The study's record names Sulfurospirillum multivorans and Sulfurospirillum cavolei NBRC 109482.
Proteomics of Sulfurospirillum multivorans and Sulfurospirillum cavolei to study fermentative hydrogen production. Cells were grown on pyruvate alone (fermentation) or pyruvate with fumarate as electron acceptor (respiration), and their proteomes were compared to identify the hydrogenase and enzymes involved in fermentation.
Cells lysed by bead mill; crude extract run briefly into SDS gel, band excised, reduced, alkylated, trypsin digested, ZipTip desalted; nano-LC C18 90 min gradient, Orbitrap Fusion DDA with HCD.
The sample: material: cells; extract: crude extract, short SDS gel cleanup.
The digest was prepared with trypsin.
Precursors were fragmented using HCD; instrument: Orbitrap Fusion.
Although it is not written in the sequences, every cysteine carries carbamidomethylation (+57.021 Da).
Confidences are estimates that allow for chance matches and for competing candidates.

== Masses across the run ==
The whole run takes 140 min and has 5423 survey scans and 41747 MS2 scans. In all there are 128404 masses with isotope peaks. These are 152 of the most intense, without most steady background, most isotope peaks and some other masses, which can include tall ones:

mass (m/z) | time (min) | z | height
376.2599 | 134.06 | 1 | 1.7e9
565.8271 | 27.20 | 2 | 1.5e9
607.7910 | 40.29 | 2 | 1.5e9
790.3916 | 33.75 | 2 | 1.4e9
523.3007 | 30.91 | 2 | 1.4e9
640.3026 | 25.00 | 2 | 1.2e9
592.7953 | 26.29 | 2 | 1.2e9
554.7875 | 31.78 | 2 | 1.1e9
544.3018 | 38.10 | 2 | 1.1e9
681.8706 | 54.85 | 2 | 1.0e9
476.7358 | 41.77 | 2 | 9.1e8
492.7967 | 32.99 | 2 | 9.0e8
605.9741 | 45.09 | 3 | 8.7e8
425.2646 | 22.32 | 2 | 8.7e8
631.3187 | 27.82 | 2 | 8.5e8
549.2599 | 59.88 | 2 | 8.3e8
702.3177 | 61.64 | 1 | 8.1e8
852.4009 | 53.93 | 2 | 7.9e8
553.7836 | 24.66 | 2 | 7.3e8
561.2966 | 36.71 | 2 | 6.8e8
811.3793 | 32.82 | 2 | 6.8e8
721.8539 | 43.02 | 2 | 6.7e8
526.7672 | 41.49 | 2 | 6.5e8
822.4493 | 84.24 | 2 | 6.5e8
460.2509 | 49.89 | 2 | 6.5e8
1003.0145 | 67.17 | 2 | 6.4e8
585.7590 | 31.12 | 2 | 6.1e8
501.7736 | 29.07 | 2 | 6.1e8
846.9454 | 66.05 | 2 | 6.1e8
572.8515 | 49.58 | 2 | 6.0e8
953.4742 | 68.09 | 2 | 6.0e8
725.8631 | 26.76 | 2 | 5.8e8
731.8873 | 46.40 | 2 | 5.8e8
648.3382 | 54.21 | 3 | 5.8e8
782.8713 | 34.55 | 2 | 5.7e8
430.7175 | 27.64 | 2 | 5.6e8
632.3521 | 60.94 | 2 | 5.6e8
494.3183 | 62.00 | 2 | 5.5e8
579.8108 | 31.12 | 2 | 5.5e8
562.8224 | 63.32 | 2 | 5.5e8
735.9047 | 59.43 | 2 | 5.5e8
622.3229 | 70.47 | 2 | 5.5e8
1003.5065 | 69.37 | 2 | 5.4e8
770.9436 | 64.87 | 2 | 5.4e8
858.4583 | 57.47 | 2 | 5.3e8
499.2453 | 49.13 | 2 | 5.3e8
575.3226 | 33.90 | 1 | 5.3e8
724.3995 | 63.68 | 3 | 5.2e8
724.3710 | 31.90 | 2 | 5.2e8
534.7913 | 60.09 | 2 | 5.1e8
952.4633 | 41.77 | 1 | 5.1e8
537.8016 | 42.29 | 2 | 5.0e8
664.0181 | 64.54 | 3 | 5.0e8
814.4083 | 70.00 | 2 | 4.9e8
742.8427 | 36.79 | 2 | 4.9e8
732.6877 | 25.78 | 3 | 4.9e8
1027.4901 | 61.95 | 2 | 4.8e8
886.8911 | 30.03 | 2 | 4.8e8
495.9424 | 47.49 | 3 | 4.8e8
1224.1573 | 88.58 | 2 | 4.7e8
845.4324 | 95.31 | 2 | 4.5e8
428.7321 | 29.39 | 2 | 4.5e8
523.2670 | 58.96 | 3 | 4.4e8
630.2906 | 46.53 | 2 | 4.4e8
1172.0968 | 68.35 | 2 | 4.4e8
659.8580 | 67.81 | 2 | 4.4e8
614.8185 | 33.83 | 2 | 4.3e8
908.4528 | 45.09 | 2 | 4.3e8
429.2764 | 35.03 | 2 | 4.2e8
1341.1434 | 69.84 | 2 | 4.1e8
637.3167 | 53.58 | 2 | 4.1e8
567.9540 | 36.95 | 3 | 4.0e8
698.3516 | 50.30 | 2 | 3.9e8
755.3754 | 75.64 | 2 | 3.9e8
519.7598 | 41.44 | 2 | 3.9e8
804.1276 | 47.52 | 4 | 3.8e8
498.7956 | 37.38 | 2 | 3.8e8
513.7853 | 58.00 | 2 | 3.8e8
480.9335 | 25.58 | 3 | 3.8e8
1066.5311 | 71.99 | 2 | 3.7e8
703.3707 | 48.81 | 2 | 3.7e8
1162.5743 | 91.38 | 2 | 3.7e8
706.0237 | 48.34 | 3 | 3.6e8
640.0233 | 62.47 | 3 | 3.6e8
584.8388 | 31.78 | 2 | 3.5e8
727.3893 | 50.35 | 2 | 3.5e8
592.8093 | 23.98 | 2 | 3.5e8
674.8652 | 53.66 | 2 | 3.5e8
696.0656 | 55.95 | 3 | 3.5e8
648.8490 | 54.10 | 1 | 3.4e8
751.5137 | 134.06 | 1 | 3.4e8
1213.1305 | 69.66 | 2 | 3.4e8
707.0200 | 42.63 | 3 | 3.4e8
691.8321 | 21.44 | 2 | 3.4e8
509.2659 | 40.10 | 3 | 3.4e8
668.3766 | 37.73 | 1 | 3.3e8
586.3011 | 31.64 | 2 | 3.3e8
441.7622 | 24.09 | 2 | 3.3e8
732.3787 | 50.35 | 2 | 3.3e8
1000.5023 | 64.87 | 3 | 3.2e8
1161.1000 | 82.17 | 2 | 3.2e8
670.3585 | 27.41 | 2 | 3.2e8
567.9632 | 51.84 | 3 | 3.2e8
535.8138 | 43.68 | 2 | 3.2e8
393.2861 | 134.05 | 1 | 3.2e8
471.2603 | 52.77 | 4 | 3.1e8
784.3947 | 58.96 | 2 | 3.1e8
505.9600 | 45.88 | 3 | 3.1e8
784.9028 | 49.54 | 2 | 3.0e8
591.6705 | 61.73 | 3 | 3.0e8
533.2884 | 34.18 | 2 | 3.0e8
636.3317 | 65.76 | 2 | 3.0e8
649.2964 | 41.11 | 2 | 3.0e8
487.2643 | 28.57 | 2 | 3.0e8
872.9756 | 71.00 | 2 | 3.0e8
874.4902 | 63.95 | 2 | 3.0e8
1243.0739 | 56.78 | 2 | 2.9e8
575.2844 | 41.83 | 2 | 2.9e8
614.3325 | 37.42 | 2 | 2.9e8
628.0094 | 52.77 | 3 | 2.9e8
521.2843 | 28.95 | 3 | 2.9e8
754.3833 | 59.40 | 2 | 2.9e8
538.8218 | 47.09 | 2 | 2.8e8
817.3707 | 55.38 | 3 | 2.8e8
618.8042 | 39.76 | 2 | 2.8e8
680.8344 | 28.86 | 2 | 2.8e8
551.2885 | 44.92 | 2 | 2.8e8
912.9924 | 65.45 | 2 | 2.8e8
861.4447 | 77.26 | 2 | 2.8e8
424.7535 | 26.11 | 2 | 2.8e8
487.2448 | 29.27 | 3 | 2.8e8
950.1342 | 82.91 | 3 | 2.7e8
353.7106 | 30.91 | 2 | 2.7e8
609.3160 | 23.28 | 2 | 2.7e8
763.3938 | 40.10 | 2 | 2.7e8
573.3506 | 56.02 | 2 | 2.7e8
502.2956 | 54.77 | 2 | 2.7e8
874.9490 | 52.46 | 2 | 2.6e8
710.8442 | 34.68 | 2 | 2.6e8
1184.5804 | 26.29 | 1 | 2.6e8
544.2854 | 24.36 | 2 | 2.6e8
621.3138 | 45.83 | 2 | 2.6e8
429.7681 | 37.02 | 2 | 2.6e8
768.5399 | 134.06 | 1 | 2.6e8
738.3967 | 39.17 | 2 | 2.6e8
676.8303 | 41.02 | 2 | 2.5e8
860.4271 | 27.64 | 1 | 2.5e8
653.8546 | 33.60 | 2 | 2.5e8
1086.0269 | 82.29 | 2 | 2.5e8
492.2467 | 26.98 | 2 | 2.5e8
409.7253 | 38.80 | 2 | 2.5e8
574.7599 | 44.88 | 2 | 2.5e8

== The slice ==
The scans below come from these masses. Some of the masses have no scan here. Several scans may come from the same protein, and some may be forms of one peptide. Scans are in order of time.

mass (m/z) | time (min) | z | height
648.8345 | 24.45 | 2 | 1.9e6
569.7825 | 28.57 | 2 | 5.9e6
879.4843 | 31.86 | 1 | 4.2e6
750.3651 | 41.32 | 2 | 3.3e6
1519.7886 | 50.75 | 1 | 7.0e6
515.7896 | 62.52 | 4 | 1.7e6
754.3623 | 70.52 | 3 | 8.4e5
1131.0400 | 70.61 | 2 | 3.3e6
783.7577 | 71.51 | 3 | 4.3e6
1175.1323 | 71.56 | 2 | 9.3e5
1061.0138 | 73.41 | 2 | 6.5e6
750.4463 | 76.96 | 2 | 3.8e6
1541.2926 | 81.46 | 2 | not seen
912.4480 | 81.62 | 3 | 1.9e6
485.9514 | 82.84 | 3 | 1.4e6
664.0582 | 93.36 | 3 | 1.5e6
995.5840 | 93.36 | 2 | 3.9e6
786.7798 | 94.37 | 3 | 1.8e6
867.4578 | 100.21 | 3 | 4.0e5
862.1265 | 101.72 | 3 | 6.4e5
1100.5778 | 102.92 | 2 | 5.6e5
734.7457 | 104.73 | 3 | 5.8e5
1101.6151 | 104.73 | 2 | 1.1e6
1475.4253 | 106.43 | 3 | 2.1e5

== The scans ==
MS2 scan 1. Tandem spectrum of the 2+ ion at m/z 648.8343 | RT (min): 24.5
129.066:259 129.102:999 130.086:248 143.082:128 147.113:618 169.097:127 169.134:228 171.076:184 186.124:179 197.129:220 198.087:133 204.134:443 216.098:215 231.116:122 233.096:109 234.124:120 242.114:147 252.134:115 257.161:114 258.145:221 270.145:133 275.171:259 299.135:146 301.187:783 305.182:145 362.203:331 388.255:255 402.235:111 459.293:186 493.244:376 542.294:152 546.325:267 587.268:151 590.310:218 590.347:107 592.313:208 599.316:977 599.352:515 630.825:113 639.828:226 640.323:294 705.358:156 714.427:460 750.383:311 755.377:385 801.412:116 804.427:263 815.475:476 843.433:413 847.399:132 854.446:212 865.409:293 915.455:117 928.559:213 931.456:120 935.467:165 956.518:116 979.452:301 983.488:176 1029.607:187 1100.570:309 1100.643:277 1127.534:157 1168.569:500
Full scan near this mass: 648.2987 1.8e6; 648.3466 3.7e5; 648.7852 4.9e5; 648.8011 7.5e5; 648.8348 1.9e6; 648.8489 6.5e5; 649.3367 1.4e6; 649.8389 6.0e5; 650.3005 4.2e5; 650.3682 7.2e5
Candidates, best first:
1. KGQEVYVMGTGK	0.99
From: Elongation factor 4 (lepA, A0AA86AJ50)
Matched peaks:
- 129.10: y1-H2O
- 147.11: y1
- 1168.57: y11
- 204.13: y2
- 755.38: y7
- 493.24: y5
- 362.20: y4
- 640.32: p-NH3++
- 804.43: b7
- 130.09: y1-NH3
- 639.83: p-H2O++
- 854.45: y8
- 592.31: y6
- 186.12: b2
- 983.49: y9
- 935.47: b8
- 705.36: b6
- 542.29: b5
- 305.18: y3
- 169.10: b2-NH3
Likely interfering peptide: GASTNDGM(ox)SALQK, charge 2, m/z 648.30; its peaks: b2 129.07, b3 216.10, y2 275.17, y3 388.26, y4 459.29, y5 546.33, y7 750.38, y8 865.41, y9 979.45

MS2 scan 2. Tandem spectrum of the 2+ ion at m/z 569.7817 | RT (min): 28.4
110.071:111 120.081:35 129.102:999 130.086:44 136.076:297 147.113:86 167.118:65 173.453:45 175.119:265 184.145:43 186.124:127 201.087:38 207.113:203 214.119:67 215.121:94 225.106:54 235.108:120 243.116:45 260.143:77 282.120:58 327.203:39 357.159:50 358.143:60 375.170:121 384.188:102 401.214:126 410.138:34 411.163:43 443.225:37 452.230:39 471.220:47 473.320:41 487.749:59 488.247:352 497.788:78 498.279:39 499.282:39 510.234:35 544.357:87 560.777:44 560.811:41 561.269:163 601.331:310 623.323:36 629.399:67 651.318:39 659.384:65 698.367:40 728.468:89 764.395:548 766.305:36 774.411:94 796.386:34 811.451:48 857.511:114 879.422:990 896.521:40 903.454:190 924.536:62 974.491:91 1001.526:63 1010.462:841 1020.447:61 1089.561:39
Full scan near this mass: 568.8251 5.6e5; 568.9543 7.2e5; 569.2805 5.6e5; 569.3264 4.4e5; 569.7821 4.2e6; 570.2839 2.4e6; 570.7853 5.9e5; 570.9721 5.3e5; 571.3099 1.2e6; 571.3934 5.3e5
Candidates, best first:
1. KMDYLSPER	0.99
From: Elongation factor 4 (lepA, A0AA86AJ50)
Matched peaks:
- 879.42: y7
- 1010.46: y8
- 764.40: y6
- 488.25: y4
- 601.33: y5
- 136.08: imm. Y
- 175.12: y1
- 561.27: p-NH3++
- 401.21: y3
- 375.17: b3
- 384.19: y3-NH3
- 260.14: b2
- 358.14: b3-NH3
- 357.16: b3-H2O
- 471.22: y4-NH3
- 243.12: b2-NH3
- 560.78: p-H2O++
- 651.32: b5
- 623.32: a5
- 410.14: MDY internal

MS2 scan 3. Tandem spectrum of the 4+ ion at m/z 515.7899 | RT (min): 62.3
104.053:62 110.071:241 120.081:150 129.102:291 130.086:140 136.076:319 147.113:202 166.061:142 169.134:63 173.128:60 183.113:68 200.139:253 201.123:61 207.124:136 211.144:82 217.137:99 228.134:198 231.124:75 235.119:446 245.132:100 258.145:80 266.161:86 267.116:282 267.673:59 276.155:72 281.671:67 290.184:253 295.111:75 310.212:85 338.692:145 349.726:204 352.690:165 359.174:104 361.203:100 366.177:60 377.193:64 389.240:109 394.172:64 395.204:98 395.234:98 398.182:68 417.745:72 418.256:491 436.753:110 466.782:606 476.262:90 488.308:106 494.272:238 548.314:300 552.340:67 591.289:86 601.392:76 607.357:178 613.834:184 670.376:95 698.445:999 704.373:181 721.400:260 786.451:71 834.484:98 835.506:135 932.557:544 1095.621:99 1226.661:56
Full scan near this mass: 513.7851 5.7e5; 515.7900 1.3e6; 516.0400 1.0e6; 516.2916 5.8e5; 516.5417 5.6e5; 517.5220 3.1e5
Candidates, best first:
1. KHEVLNLMYPHPLVLEK	0.99
From: Elongation factor 4 (lepA, A0AA86AJ50)
Matched peaks:
- 698.45: y6
- 466.78: y8++
- 932.56: y8
- 418.26: y7++
- 235.12: PH internal
- 136.08: imm. Y
- 548.31: y9++
- 129.10: y1-H2O
- 267.12: MY-CO internal
- 721.40: b6
- 200.14: LN-CO internal
- 110.07: imm. H
- 494.27: b4
- 349.73: y6++
- 147.11: y1
- 228.13: LN internal
- 613.83: y10++
- 704.37: b6-NH3
- 607.36: b5
- 352.69: b6-NH3++
- 130.09: y1-NH3
- 207.12: PH-CO internal
- 835.51: y7
- 389.24: y3
- 488.31: y4
- 359.17: NLM internal
- 245.13: LM internal
- 361.20: b6++
- 217.14: LM-CO internal
- 1095.62: y9
- 395.20: b3
- 834.48: b7
- 670.38: y11++
- 476.26: b4-H2O
- 266.16: b2
- 310.21: PLV internal
- 211.14: PL internal
- 258.15: y2-H2O
- 601.39: y5
- 295.11: MY internal
- 417.75: b7++
- 276.16: y2
- 398.18: YPH internal
- 552.34: PLVLE internal
- 377.19: b3-H2O
- 104.05: imm. M
- 366.18: HEV internal
- 1226.66: y10

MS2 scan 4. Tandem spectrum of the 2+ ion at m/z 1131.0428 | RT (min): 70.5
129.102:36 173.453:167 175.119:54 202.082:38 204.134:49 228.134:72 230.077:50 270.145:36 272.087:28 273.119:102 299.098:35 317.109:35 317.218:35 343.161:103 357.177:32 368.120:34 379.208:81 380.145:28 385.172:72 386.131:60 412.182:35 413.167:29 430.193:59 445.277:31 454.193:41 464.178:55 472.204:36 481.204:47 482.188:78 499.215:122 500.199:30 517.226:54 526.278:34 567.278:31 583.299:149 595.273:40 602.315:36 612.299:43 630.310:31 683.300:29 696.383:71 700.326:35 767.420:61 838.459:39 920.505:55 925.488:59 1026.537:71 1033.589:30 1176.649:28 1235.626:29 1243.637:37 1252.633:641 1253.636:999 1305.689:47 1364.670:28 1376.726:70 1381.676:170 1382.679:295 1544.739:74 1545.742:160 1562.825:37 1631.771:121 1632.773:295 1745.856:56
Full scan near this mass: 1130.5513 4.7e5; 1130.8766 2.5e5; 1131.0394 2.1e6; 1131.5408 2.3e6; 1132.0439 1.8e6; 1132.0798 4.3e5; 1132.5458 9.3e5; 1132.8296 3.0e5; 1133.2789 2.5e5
Candidates, best first:
1. LNDSSISYEPETSAALGFGFR	0.99
From: Elongation factor 4 (lepA, A0AA86AJ50)
Matched peaks:
- 1252.63: y12
- 1381.68: y13
- 583.30: y5
- 499.22: b5-H2O
- 1631.77: y15
- 343.16: b3
- 379.21: y3
- 1544.74: y14
- 228.13: b2
- 696.38: y6
- 1026.54: y10
- 767.42: y7
- 430.19: b4
- 925.49: y9
- 517.23: b5
- 175.12: y1
- 230.08: ND internal
- 612.30: b6-H2O
- 838.46: y8
- 202.08: ND-CO internal
- 602.32: a6
- 412.18: b4-H2O
- 299.10: NDS-H2O internal
- 317.11: NDS internal
- 526.28: y4
- 630.31: b6
- 500.20: b5-NH3
- 413.17: b4-NH3
- 380.15: SYE internal

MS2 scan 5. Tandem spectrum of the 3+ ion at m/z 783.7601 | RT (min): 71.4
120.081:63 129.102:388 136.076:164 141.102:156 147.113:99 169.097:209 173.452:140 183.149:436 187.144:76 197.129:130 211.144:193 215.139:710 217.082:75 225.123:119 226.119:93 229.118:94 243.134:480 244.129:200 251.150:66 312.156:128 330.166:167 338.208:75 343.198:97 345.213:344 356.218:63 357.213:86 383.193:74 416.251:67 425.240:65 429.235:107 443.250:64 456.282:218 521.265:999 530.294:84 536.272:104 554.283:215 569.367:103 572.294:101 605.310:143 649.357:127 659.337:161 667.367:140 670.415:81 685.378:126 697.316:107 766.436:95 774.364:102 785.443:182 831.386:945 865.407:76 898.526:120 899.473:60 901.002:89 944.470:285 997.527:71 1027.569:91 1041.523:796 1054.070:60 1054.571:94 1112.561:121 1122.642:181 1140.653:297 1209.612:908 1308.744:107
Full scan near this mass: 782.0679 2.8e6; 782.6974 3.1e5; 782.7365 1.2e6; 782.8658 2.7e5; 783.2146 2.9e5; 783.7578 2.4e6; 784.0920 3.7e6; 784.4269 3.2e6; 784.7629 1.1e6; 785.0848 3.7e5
Candidates, best first:
1. ELLDTLVDKIPAPIGDENAPTK	0.99
From: Elongation factor 4 (lepA, A0AA86AJ50)
Matched peaks:
- 521.27: y10++
- 831.39: y8
- 1209.61: y12
- 1041.52: y10
- 215.14: a2
- 243.13: b2
- 183.15: IP-CO internal
- 129.10: y1-H2O
- 345.21: y3
- 1140.65: b10
- 944.47: y9
- 456.28: LVDK internal
- 554.28: b5-H2O
- 169.10: PA internal
- 244.13: DK internal
- 211.14: IP internal
- 1122.64: b10-H2O
- 330.17: LDT internal
- 659.34: y6
- 141.10: PA-CO internal
- 605.31: y12++
- 667.37: b6-H2O
- 312.16: LDT-H2O internal
- 685.38: b6
- 1112.56: y11
- 225.12: b2-H2O
- 429.24: DTLV internal
- 1308.74: b12
- 774.36: y7
- 572.29: b5
- 147.11: y1
- 343.20: VDK internal
- 766.44: b7-H2O
- 229.12: LD internal
- 1054.57: y20++ 13C
- 1027.57: b9
- 357.21: DKI internal
- 530.29: y5
- 217.08: DT internal
- 338.21: b3-H2O
- 383.19: PIGD internal
- 997.53: y19++
- 416.25: y4
- 443.25: LLDT internal
- 356.22: b3
- 1054.07: y20++
- 899.47: b8

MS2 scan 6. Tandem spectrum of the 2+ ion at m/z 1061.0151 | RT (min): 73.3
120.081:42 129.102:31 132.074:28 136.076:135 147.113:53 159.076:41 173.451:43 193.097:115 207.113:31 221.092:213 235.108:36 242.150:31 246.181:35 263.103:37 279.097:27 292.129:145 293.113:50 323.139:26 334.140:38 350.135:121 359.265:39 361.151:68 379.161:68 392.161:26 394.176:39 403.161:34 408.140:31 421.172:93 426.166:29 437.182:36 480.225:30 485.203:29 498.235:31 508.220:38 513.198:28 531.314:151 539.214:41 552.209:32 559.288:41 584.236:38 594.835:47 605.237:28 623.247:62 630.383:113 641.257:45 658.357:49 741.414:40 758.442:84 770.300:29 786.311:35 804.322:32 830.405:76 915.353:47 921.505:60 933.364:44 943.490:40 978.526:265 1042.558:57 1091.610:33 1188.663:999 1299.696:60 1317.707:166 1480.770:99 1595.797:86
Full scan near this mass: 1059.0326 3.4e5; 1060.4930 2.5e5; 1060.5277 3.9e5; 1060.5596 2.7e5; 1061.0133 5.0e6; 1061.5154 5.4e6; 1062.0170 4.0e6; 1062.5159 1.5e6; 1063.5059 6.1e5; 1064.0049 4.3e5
Candidates, best first:
1. GYASFDYEPIGYQVGDLVK	0.99
From: Elongation factor 4 (lepA, A0AA86AJ50)
Matched peaks:
- 1188.66: y11
- 978.53: y9
- 221.09: b2
- 1317.71: y12
- 531.31: y5
- 292.13: b3
- 136.08: imm. Y
- 350.14: SFD internal
- 193.10: a2
- 630.38: y6
- 1480.77: y13
- 421.17: ASFD internal
- 1595.80: y14
- 758.44: y7
- 379.16: b4
- 361.15: b4-H2O
- 623.25: b6-H2O
- 1299.70: y12-H2O
- 921.51: y8
- 147.11: y1
- 293.11: YE internal
- 658.36: PIGYQV internal
- 594.84: y11++
- 915.35: b8-H2O
- 641.26: b6
- 933.36: b8
- 120.08: imm. F
- 159.08: AS internal
- 559.29: PIGYQ internal
- 741.41: y7-NH3
- 359.27: y3
- 508.22: b5-H2O
- 263.10: FD internal
- 235.11: YA internal
- 246.18: y2
- 786.31: b7-H2O
- 1091.61: y10
- 804.32: b7
- 207.11: YA-CO internal
- 408.14: DYE internal
- 129.10: y1-H2O
- 426.17: FDY internal
- 513.20: SFDY internal
- 279.10: DY internal

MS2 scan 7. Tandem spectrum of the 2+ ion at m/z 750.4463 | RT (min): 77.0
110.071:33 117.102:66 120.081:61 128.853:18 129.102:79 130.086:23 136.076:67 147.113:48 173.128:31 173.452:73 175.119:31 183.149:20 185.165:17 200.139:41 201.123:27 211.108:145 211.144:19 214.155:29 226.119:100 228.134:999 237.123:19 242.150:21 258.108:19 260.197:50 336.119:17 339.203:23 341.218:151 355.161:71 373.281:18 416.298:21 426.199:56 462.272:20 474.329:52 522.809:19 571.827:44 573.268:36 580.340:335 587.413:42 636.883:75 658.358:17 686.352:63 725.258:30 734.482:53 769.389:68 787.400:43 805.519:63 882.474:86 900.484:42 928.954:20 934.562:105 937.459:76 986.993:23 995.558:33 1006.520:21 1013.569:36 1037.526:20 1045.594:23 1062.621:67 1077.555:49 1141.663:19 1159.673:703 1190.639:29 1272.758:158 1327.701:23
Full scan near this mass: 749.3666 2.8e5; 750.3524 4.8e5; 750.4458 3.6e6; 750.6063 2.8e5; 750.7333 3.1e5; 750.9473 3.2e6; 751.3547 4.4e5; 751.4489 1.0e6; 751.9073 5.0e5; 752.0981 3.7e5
Candidates, best first:
1. VQLPQEAFLTILK	0.99
From: Elongation factor 4 (lepA, A0AA86AJ50)
Matched peaks:
- 228.13: b2
- 1159.67: y10
- 580.34: y10++
- 1272.76: y11
- 341.22: b3
- 211.11: b2-NH3
- 934.56: y8
- 226.12: PQ internal
- 129.10: y1-H2O
- 636.88: y11++
- 355.16: PQE internal
- 1062.62: y9
- 686.35: PQEAFL internal
- 805.52: y7
- 120.08: imm. F
- 426.20: PQEA internal
- 734.48: y6
- 474.33: y4
- 260.20: y2
- 147.11: y1
- 571.83: y10-NH3++
- 587.41: y5
- 200.14: a2
- 573.27: PQEAF internal
- 214.16: QL-CO internal
- 130.09: y1-NH3
- 339.20: QLP internal
- 1045.59: y9-NH3
- 242.15: QL internal
- 183.15: LP-CO internal
- 211.14: LP internal
- 258.11: QE internal
- 1141.66: y10-H2O
- 522.81: y9-H2O++
- 373.28: y3

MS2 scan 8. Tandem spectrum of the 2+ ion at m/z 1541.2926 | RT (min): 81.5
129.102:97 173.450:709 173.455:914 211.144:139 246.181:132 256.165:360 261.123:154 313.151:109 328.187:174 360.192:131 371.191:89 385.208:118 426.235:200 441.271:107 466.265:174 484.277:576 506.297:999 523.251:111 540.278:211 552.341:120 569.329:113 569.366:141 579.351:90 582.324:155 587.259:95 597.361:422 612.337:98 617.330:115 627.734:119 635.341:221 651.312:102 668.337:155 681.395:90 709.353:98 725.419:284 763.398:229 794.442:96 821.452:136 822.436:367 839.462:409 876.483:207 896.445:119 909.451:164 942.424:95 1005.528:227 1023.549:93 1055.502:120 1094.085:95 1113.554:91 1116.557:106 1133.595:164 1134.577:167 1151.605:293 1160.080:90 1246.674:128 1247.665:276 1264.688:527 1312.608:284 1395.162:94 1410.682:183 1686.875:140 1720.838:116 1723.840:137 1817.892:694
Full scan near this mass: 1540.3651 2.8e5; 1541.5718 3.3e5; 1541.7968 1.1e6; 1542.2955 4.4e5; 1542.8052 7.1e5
Candidates, best first:
1. GVVLDIQNPSQLPPVNEFEEIQEPYVK	0.99
From: Elongation factor 4 (lepA, A0AA86AJ50)
Matched peaks:
- 506.30: y4
- 1817.89: y15
- 484.28: b5
- 1264.69: b12
- 597.36: b6
- 839.46: b8
- 822.44: b8-NH3
- 256.17: b3
- 1151.61: b11
- 725.42: b7
- 1247.67: b12-NH3
- 763.40: y6
- 1005.53: y8
- 635.34: y5
- 876.48: y7
- 426.24: PSQL internal
- 1410.68: y11
- 328.19: VLD internal
- 466.27: b5-H2O
- 1134.58: y9
- 909.45: y15++
- 1133.60: b11-H2O
- 261.12: PY internal
- 569.37: a6
- 211.14: LP internal
- 821.45: b8-H2O
- 246.18: y2
- 360.19: PYV internal
- 1246.67: b12-H2O
- 1720.84: y14
- 617.33: y5-H2O
- 313.15: PSQ internal
- 441.27: VLDI internal
- 1116.56: y9-H2O
- 129.10: a2
- 1023.55: b10
- 1113.55: y19-NH3++
- 579.35: b6-H2O
- 371.19: EIQ internal

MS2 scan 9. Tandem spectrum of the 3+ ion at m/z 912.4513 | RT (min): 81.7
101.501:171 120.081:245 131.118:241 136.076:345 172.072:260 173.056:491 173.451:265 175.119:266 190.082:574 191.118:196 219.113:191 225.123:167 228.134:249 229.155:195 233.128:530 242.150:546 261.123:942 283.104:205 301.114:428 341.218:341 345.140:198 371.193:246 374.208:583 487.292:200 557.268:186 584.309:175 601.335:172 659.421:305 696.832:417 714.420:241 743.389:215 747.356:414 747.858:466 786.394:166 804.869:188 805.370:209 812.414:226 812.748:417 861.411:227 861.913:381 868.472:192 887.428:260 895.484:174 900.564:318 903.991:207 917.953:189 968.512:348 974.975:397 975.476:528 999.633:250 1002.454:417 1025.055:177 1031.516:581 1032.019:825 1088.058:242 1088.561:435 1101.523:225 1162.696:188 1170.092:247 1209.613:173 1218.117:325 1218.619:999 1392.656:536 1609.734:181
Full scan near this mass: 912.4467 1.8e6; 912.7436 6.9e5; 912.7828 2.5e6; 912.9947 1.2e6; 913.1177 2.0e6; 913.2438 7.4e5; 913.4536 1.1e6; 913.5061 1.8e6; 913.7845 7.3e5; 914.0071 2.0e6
Candidates, best first:
1. DGQPYILNLIDTPGHVDFSYEVSR	0.99
From: Elongation factor 4 (lepA, A0AA86AJ50)
Matched peaks:
- 1032.02: y18++ 13C
- 374.21: PYI internal
- 1031.52: y18++
- 1392.66: y12
- 975.48: y17++ 13C
- 173.06: b2
- 747.86: y13++ 13C
- 1088.56: y19++ 13C
- 301.11: b3
- 696.83: y12++
- 812.75: y21+++ 13C
- 1002.45: y8
- 747.36: y13++
- 974.98: y17++
- 861.91: y15++ 13C
- 136.08: imm. Y
- 341.22: ILN internal
- 1218.12: y21++
- 175.12: y1
- 887.43: y7
- 120.08: imm. F
- 1088.06: y19++
- 714.42: PYILNL internal
- 861.41: y15++
- 812.41: y21+++
- 1101.52: y9
- 805.37: y14++ 13C
- 283.10: b3-H2O
- 487.29: PYIL internal
- 917.95: y16++
- 804.87: y14++
- 1209.61: y21-NH3++
- 601.34: PYILN internal

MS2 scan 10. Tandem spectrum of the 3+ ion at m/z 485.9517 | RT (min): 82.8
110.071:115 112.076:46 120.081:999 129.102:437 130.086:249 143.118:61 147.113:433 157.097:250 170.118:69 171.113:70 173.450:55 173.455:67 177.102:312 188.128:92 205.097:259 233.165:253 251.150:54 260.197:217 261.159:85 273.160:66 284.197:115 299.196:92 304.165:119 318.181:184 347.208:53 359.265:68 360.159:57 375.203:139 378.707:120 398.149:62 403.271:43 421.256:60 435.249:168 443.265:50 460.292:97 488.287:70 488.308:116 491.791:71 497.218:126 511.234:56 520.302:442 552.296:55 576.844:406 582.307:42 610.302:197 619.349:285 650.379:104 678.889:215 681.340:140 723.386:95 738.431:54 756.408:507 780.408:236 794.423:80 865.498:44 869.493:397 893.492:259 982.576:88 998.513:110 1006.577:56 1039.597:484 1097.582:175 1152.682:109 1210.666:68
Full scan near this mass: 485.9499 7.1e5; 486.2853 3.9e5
Candidates, best first:
1. VGFLGLLHMEVIK	0.99
From: Elongation factor 4 (lepA, A0AA86AJ50)
Matched peaks:
- 120.08: imm. F
- 756.41: y6
- 1039.60: y9
- 520.30: y9++
- 129.10: a2
- 147.11: y1
- 576.84: y10++
- 869.49: y7
- 177.10: GF-CO internal
- 619.35: y5
- 205.10: GF internal
- 233.17: FL-CO internal
- 157.10: b2
- 130.09: y1-NH3
- 260.20: y2
- 678.89: y12++
- 318.18: GFL internal
- 1097.58: b10
- 435.25: y7++
- 375.20: GFLG internal
- 497.22: HMEV internal
- 378.71: y6++
- 304.17: b3
- 488.31: y4
- 284.20: LGL internal
- 110.07: imm. H
- 1152.68: y10
- 650.38: y11++
- 982.58: y8
- 261.16: FL internal
- 491.79: y8++
- 171.11: LG internal
- 359.27: y3
- 398.15: HME internal
- 143.12: LG-CO internal
- 421.26: GLLH internal
- 360.16: MEV internal
- 511.23: LHME internal
- 251.15: LH internal

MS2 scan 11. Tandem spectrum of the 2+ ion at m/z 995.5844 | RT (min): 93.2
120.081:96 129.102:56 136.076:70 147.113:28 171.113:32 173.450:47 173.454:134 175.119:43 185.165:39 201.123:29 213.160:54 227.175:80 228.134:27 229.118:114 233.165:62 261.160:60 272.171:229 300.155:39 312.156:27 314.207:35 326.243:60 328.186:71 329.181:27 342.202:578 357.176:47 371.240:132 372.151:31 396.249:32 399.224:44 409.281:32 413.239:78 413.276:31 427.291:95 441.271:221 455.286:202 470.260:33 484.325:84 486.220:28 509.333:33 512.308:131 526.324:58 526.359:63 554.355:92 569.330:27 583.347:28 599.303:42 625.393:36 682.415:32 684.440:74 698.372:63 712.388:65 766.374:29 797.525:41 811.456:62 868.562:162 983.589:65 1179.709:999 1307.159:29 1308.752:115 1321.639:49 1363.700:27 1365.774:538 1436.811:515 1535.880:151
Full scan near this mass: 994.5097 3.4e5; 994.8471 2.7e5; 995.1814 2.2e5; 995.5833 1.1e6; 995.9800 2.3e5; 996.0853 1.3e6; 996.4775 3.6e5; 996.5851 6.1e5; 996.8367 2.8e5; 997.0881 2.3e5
Candidates, best first:
1. LDLLVAGEPVDALSIIVPR	0.99
From: Elongation factor 4 (lepA, A0AA86AJ50)
Matched peaks:
- 1179.71: y11
- 342.20: b3
- 1365.77: y13
- 1436.81: y14
- 272.17: y2
- 441.27: DLLV internal
- 455.29: b4
- 868.56: y8
- 1535.88: y15
- 371.24: y3
- 1308.75: y12
- 229.12: b2
- 427.29: a4
- 554.36: b5
- 484.33: y4
- 227.18: LL internal
- 684.44: y6
- 983.59: y9
- 526.36: a5
- 811.46: b8
- 326.24: LLV internal
- 213.16: LV internal
- 357.18: VAGE internal
- 399.22: VDAL internal
- 175.12: y1
- 797.53: y7
- 185.17: LV-CO internal
- 300.16: DAL internal
- 625.39: b6
- 314.21: a3
- 171.11: VA internal
- 682.42: b7
- 413.28: SIIV internal
- 201.12: a2
- 312.16: PVD internal
- 228.13: VAG internal

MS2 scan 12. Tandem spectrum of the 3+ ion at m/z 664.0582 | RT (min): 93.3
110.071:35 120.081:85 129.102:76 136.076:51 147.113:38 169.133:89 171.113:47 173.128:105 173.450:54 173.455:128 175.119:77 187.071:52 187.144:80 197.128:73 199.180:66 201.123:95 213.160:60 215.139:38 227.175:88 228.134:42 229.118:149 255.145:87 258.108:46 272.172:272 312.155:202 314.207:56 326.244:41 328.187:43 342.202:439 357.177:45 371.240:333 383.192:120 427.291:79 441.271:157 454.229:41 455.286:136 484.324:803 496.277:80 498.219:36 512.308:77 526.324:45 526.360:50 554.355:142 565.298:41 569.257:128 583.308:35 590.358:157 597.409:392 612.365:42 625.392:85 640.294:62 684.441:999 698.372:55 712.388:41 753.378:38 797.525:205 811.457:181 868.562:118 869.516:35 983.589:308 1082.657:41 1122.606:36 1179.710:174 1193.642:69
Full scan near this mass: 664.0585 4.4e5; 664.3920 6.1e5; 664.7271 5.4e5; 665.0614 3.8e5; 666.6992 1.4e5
Same neutral mass as scan 11, at another charge and at about the same time. Shared peaks include scan 11's y2, y3, y4, y6, y7, y8, y9 and y11.
Candidates, best first:
1. LDLLVAGEPVDALSIIVPR	0.99
From: Elongation factor 4 (lepA, A0AA86AJ50)
Matched peaks:
- 684.44: y6
- 484.32: y4
- 342.20: b3
- 597.41: y5
- 371.24: y3
- 983.59: y9
- 272.17: y2
- 797.53: y7
- 312.16: PVD internal
- 811.46: b8
- 1179.71: y11
- 590.36: y11++
- 441.27: DLLV internal
- 229.12: b2
- 554.36: b5
- 455.29: b4
- 383.19: GEPV internal
- 868.56: y8
- 201.12: a2
- 169.13: PV-CO internal
- 227.18: LL internal
- 255.15: y2-NH3
- 625.39: b6
- 496.28: PVDAL internal
- 427.29: a4
- 175.12: y1
- 197.13: PV internal
- 1193.64: b12
- 199.18: LL-CO internal
- 213.16: LV internal
- 314.21: a3
- 187.07: GE internal
- 526.36: a5
- 171.11: VA internal
- 258.11: AGE internal
- 357.18: VAGE internal
- 228.13: VAG internal
- 326.24: LLV internal
- 1082.66: y10
- 1122.61: b11
- 583.31: PVDALS internal

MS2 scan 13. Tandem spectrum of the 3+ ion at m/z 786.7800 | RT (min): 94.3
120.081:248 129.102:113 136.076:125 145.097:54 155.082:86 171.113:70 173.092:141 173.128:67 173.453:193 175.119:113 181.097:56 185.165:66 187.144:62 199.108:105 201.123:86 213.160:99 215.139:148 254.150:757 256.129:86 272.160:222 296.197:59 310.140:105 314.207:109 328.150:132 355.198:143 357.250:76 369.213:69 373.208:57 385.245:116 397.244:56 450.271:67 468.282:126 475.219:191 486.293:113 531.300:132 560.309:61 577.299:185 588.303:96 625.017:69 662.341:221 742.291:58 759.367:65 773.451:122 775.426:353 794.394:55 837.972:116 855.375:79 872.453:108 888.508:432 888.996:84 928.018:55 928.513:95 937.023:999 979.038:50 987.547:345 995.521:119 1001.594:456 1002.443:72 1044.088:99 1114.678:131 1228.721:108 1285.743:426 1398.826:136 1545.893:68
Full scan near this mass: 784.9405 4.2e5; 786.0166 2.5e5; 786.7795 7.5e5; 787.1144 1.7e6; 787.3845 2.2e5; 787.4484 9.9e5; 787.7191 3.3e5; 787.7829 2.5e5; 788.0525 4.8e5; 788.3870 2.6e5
Candidates, best first:
1. ATVLTPTEFLGNIIILMNNKR	0.99
From: Elongation factor 4 (lepA, A0AA86AJ50)
Matched peaks:
- 937.02: y16++
- 254.15: b3-H2O
- 1001.59: y8
- 888.51: y7
- 1285.74: y11
- 775.43: y6
- 987.55: y17++
- 120.08: imm. F
- 272.16: b3
- 662.34: y5
- 475.22: PTEF internal
- 215.14: LT internal
- 173.09: b2
- 1398.83: y12
- 328.15: PTE internal
- 531.30: y4
- 1114.68: y9
- 468.28: b5-H2O
- 773.45: y13++
- 385.25: b4
- 837.97: y14++
- 486.29: b5
- 175.12: y1
- 314.21: TVL internal
- 1228.72: y10
- 199.11: TP internal
- 310.14: PTE-H2O internal
- 213.16: VL internal
- 1044.09: y18++
- 588.30: PTEFL internal
- 928.51: y16-NH3++
- 155.08: b2-H2O
- 201.12: TV internal
- 357.25: a4
- 171.11: LG internal
- 1545.89: y13
- 173.13: TV-CO internal
- 185.17: VL-CO internal
- 187.14: LT-CO internal
- 296.20: TVL-H2O internal
- 181.10: TP-H2O internal
- 928.02: y16-H2O++
- 145.10: a2
- 979.04: y17-NH3++
Likely interfering peptide: FHGGDNNLFYSLGFTIPFDAK, charge 3, m/z 787.38; its peaks: y5 577.30, b7 742.29, b8 855.38, y9 995.52, b9 1002.44

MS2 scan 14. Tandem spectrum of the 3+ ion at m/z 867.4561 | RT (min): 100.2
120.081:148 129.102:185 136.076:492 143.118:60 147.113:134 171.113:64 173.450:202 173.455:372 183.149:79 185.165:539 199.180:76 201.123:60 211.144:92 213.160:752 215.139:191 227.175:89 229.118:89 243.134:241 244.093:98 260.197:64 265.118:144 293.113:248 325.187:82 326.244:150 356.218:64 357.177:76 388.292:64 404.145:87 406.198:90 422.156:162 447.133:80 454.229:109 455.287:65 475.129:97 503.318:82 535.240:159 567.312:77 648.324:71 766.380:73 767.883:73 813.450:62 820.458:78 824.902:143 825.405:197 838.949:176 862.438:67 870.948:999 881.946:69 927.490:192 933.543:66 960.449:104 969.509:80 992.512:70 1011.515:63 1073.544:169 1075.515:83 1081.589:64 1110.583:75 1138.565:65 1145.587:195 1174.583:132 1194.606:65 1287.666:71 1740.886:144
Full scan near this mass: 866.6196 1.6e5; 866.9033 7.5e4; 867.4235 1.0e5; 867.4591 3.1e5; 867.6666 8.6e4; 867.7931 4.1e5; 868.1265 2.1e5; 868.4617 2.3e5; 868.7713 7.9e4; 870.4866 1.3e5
Candidates, best first:
1. VLLEYEIPLNEIVM(ox)DFYDKLK	0.99
From: Elongation factor 4 (lepA, A0AA86AJ50)
Matched peaks:
- 870.95: y14++
- 213.16: b2
- 185.17: a2
- 136.08: imm. Y
- 293.11: EY internal
- 243.13: LE internal
- 927.49: y15++
- 215.14: LE-CO internal
- 129.10: y1-H2O
- 838.95: y14-CH4SO++
- 1073.54: y17++
- 422.16: EYE internal
- 535.24: LEYE internal
- 326.24: b3
- 120.08: imm. F
- 265.12: EY-CO internal
- 1740.89: y14
- 147.11: y1
- 1174.58: y9
- 454.23: PLNE internal
- 244.09: NE internal
- 211.14: IP internal
- 406.20: LEY internal
- 227.18: LL internal
- 404.15: EYE-H2O internal
- 1075.52: y8
- 325.19: PLN internal
- 503.32: y4
- 183.15: IP-CO internal
- 567.31: PLNEI internal
- 357.18: LNE internal
- 199.18: LL-CO internal
- 1110.58: y9-CH4SO
- 1287.67: y10
- 862.44: y14-NH3++
- 1194.61: y19++
- 455.29: b4
- 260.20: y2
- 356.22: LLE internal
- 388.29: y3
- 1011.52: y8-CH4SO
- 813.45: y6

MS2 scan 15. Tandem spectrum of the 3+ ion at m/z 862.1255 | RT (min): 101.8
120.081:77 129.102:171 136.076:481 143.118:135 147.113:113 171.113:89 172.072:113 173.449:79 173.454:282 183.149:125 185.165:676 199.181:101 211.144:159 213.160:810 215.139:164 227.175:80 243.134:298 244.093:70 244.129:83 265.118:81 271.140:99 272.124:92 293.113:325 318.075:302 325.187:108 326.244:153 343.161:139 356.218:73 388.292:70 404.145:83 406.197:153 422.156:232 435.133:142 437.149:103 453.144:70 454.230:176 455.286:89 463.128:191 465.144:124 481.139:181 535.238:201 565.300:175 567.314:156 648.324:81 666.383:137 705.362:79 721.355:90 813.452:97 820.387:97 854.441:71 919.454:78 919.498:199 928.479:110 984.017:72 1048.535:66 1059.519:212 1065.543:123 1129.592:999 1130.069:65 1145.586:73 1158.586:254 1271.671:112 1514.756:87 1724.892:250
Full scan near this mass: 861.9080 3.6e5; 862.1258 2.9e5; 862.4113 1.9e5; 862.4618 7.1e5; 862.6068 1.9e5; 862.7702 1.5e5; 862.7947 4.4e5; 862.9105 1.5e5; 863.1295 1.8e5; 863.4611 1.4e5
Relative to scan 14, this peptide measures about 15.99 Da lighter. Recurring here: that scan's b2, b3, b4, y1, y3 and y6. Moved by the same mass, divided by the ion's charge: scan 14's y8 to 1059.52, y9 to 1158.59, y10 to 1271.67, y14 to 1724.89, y15++ to 919.50.
Candidates, best first:
1. VLLEYEIPLNEIVMDFYDKLK	0.99
From: Elongation factor 4 (lepA, A0AA86AJ50)
Matched peaks:
- 213.16: b2
- 185.17: a2
- 136.08: imm. Y
- 1158.59: y9
- 1724.89: y14
- 422.16: EYE internal
- 1059.52: y8
- 535.24: LEYE internal
- 919.50: y15++
- 454.23: PLNE internal
- 129.10: y1-H2O
- 567.31: PLNEI internal
- 326.24: b3
- 406.20: LEY internal
- 666.38: y5
- 1065.54: y17++
- 147.11: y1
- 1271.67: y10
- 928.48: y7
- 325.19: PLN internal
- 813.45: y6
- 455.29: b4
- 1514.76: y12
- 404.15: EYE-H2O internal
- 120.08: imm. F
- 356.22: LLE internal
- 984.02: y16++
- 854.44: y14-NH3++
- 388.29: y3
- 1130.07: y18++

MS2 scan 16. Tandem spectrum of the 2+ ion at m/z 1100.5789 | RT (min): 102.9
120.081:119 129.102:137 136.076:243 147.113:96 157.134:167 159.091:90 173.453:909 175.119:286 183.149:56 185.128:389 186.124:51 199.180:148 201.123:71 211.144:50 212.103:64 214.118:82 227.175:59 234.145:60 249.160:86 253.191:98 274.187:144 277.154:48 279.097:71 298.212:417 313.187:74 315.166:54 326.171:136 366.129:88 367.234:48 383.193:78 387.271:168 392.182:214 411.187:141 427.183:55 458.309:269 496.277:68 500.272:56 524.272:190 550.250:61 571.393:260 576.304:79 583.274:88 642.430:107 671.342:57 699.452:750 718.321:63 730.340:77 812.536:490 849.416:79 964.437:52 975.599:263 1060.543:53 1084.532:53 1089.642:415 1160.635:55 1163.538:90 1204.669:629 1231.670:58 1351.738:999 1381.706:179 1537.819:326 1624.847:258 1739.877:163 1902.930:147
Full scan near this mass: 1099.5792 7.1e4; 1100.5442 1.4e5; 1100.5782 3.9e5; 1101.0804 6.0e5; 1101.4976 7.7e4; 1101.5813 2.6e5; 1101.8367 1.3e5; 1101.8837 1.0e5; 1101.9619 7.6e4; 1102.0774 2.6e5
Candidates, best first:
1. ALIYDSWFDNYLGALALVR	0.99
From: Elongation factor 4 (lepA, A0AA86AJ50)
Matched peaks:
- 1351.74: y12
- 699.45: y7
- 1204.67: y11
- 812.54: y8
- 298.21: b3
- 1089.64: y10
- 185.13: b2
- 1537.82: y13
- 175.12: y1
- 458.31: y4
- 975.60: y9
- 571.39: y5
- 1624.85: y14
- 136.08: imm. Y
- 392.18: IYD internal
- 387.27: y3
- 157.13: a2
- 1739.88: y15
- 1902.93: y16
- 274.19: y2
- 120.08: imm. F
- 642.43: y6
- 159.09: imm. W
- 366.13: YDS internal
- 249.16: IY-CO internal
- 849.42: b7
- 576.30: b5
- 313.19: GALA internal
- 279.10: YD internal
- 277.15: IY internal
Likely interfering peptide: IIGDETDMYAQAYFAYDSK, charge 2, m/z 1100.99; its peaks: y1 147.11, b2 227.18, y2 234.15, y5 583.27, y6 730.34, y8 964.44, y10 1163.54

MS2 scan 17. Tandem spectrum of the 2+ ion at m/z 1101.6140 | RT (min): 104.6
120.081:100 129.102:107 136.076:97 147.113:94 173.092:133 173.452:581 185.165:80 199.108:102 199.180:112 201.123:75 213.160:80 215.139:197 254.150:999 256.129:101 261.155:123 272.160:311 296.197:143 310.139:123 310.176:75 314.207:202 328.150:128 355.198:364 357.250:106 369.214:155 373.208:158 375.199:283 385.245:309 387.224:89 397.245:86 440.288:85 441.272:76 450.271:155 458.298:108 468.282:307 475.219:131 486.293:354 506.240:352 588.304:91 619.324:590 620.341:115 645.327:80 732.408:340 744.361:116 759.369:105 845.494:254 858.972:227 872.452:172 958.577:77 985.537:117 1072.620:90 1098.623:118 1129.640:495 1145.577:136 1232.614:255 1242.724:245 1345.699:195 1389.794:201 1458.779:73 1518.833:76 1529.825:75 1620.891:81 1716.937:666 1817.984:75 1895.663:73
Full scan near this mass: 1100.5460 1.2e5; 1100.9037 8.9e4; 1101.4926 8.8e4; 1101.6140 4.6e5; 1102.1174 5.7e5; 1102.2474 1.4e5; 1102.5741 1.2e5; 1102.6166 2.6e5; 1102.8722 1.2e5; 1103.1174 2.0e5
Relative to scan 13, this peptide measures about 156.10 Da lighter. Recurring here: that scan's b2, b3, b4 and b5. Moved by the same mass: that scan's y4 to 375.20 (y3 here), y5 to 506.24 (y4 here), y6 to 619.32 (y5 here), y7 to 732.41 (y6 here), y8 to 845.49 (y7 here).
Candidates, best first:
1. ATVLTPTEFLGNIIILMNNK	0.99
From: Elongation factor 4 (lepA, A0AA86AJ50)
Matched peaks:
- 254.15: b3-H2O
- 1716.94: y15
- 619.32: y5
- 1129.64: y10
- 486.29: b5
- 506.24: y4
- 732.41: y6
- 272.16: b3
- 385.25: b4
- 468.28: b5-H2O
- 375.20: y3
- 845.49: y7
- 1242.72: y11
- 858.97: y15++
- 314.21: TVL internal
- 1389.79: y12
- 215.14: LT internal
- 296.20: TVL-H2O internal
- 173.09: b2
- 475.22: PTEF internal
- 328.15: PTE internal
- 310.14: PTE-H2O internal
- 261.16: y2
- 458.30: a5
- 129.10: y1-H2O
- 357.25: a4
- 199.11: TP internal
- 120.08: imm. F
- 147.11: y1
- 588.30: PTEFL internal
- 1072.62: y9
- 185.17: VL-CO internal
- 645.33: PTEFLG internal
- 213.16: VL internal
- 958.58: y8
- 1518.83: y13
- 201.12: TV internal
- 1817.98: y16

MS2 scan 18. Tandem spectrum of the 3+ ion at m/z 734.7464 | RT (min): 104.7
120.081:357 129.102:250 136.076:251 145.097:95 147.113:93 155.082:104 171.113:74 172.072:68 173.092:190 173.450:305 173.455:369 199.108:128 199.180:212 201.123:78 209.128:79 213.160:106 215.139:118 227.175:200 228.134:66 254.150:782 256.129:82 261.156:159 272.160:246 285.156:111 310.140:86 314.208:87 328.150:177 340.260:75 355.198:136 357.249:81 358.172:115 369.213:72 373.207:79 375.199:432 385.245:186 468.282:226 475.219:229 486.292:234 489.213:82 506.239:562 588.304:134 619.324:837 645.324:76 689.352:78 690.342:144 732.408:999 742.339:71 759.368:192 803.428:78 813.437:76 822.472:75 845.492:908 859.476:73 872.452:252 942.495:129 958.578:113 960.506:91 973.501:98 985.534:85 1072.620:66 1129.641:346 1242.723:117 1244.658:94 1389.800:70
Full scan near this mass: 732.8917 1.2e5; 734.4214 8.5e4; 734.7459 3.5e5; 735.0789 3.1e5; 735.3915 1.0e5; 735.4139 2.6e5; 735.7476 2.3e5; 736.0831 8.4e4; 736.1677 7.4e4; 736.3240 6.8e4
The same neutral mass as scan 17, in a different charge state and at about the same time. The peaks in common include that scan's y5, y6, y7, y8, y9, y10, y11 and y12.
Candidates, best first:
1. ATVLTPTEFLGNIIILMNNK	0.99
From: Elongation factor 4 (lepA, A0AA86AJ50)
Matched peaks:
- 732.41: y6
- 845.49: y7
- 619.32: y5
- 254.15: b3-H2O
- 506.24: y4
- 375.20: y3
- 120.08: imm. F
- 1129.64: y10
- 129.10: y1-H2O
- 272.16: b3
- 486.29: b5
- 475.22: PTEF internal
- 468.28: b5-H2O
- 199.18: II-CO internal
- 227.18: II internal
- 173.09: b2
- 385.25: b4
- 328.15: PTE internal
- 261.16: y2
- 588.30: PTEFL internal
- 942.50: b9-H2O
- 199.11: TP internal
- 215.14: LT internal
- 1242.72: y11
- 358.17: y3-NH3
- 958.58: y8
- 285.16: LGN internal
- 213.16: VL internal
- 155.08: b2-H2O
- 145.10: a2
- 1244.66: b12
- 147.11: y1
- 960.51: b9
- 314.21: TVL internal
- 310.14: PTE-H2O internal
- 489.21: y4-NH3
- 357.25: a4
- 201.12: TV internal
- 645.32: PTEFLG internal
- 813.44: b8
- 340.26: III internal
- 171.11: LG internal
- 1389.80: y12
- 172.07: GN internal
- 228.13: NI internal
- 1072.62: y9

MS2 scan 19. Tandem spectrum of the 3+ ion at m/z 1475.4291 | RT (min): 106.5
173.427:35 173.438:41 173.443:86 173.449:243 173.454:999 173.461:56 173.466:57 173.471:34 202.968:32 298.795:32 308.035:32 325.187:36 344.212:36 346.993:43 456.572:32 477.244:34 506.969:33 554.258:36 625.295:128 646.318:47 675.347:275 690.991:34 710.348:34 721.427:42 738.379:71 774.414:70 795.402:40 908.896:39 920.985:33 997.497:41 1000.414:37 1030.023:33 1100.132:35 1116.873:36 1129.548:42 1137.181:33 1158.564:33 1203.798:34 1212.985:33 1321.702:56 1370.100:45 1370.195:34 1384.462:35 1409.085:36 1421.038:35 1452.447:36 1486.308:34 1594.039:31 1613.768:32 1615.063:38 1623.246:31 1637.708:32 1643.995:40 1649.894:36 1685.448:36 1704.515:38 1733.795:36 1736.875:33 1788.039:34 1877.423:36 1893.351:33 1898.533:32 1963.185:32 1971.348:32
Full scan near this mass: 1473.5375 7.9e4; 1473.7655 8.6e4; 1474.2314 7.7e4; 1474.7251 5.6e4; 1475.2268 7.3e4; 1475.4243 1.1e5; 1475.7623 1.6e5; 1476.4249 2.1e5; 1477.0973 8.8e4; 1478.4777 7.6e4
Candidates, best first: unidentified

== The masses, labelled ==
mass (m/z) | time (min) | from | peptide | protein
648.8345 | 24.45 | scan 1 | KGQEVYVMGTGK | lepA
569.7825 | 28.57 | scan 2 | KMDYLSPER | lepA
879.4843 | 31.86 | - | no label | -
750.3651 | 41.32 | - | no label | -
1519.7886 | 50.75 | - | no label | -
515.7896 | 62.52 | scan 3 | KHEVLNLMYPHPLVLEK | lepA
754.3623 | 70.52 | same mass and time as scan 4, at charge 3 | LNDSSISYEPETSAALGFGFR | lepA
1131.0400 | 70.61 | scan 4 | LNDSSISYEPETSAALGFGFR | lepA
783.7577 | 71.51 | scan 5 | ELLDTLVDKIPAPIGDENAPTK | lepA
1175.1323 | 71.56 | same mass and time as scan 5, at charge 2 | ELLDTLVDKIPAPIGDENAPTK | lepA
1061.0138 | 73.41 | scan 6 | GYASFDYEPIGYQVGDLVK | lepA
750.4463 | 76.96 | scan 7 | VQLPQEAFLTILK | lepA
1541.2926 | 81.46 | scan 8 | GVVLDIQNPSQLPPVNEFEEIQEPYVK | lepA
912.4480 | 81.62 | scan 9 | DGQPYILNLIDTPGHVDFSYEVSR | lepA
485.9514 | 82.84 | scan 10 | VGFLGLLHMEVIK | lepA
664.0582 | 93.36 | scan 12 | LDLLVAGEPVDALSIIVPR | lepA
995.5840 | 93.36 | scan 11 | LDLLVAGEPVDALSIIVPR | lepA
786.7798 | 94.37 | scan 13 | ATVLTPTEFLGNIIILMNNKR | lepA
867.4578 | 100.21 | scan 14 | VLLEYEIPLNEIVM(ox)DFYDKLK | lepA
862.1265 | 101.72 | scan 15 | VLLEYEIPLNEIVMDFYDKLK | lepA
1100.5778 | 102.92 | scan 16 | ALIYDSWFDNYLGALALVR | lepA
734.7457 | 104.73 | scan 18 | ATVLTPTEFLGNIIILMNNK | lepA
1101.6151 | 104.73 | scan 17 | ATVLTPTEFLGNIIILMNNK | lepA
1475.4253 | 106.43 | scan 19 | no label | -

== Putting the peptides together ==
- Scans 1, 2, 3, 4, 5, 6, 7, 8, 9, 10, 11, 12, 13, 14, 15, 16, 17 and 18: 15 peptides of Elongation factor 4 (lepA, A0AA86AJ50). These scans cover residues 67-90, 171-211, 219-247, 320-353, 380-427, 432-461, 466-503 and 583-595 of its 597 residues.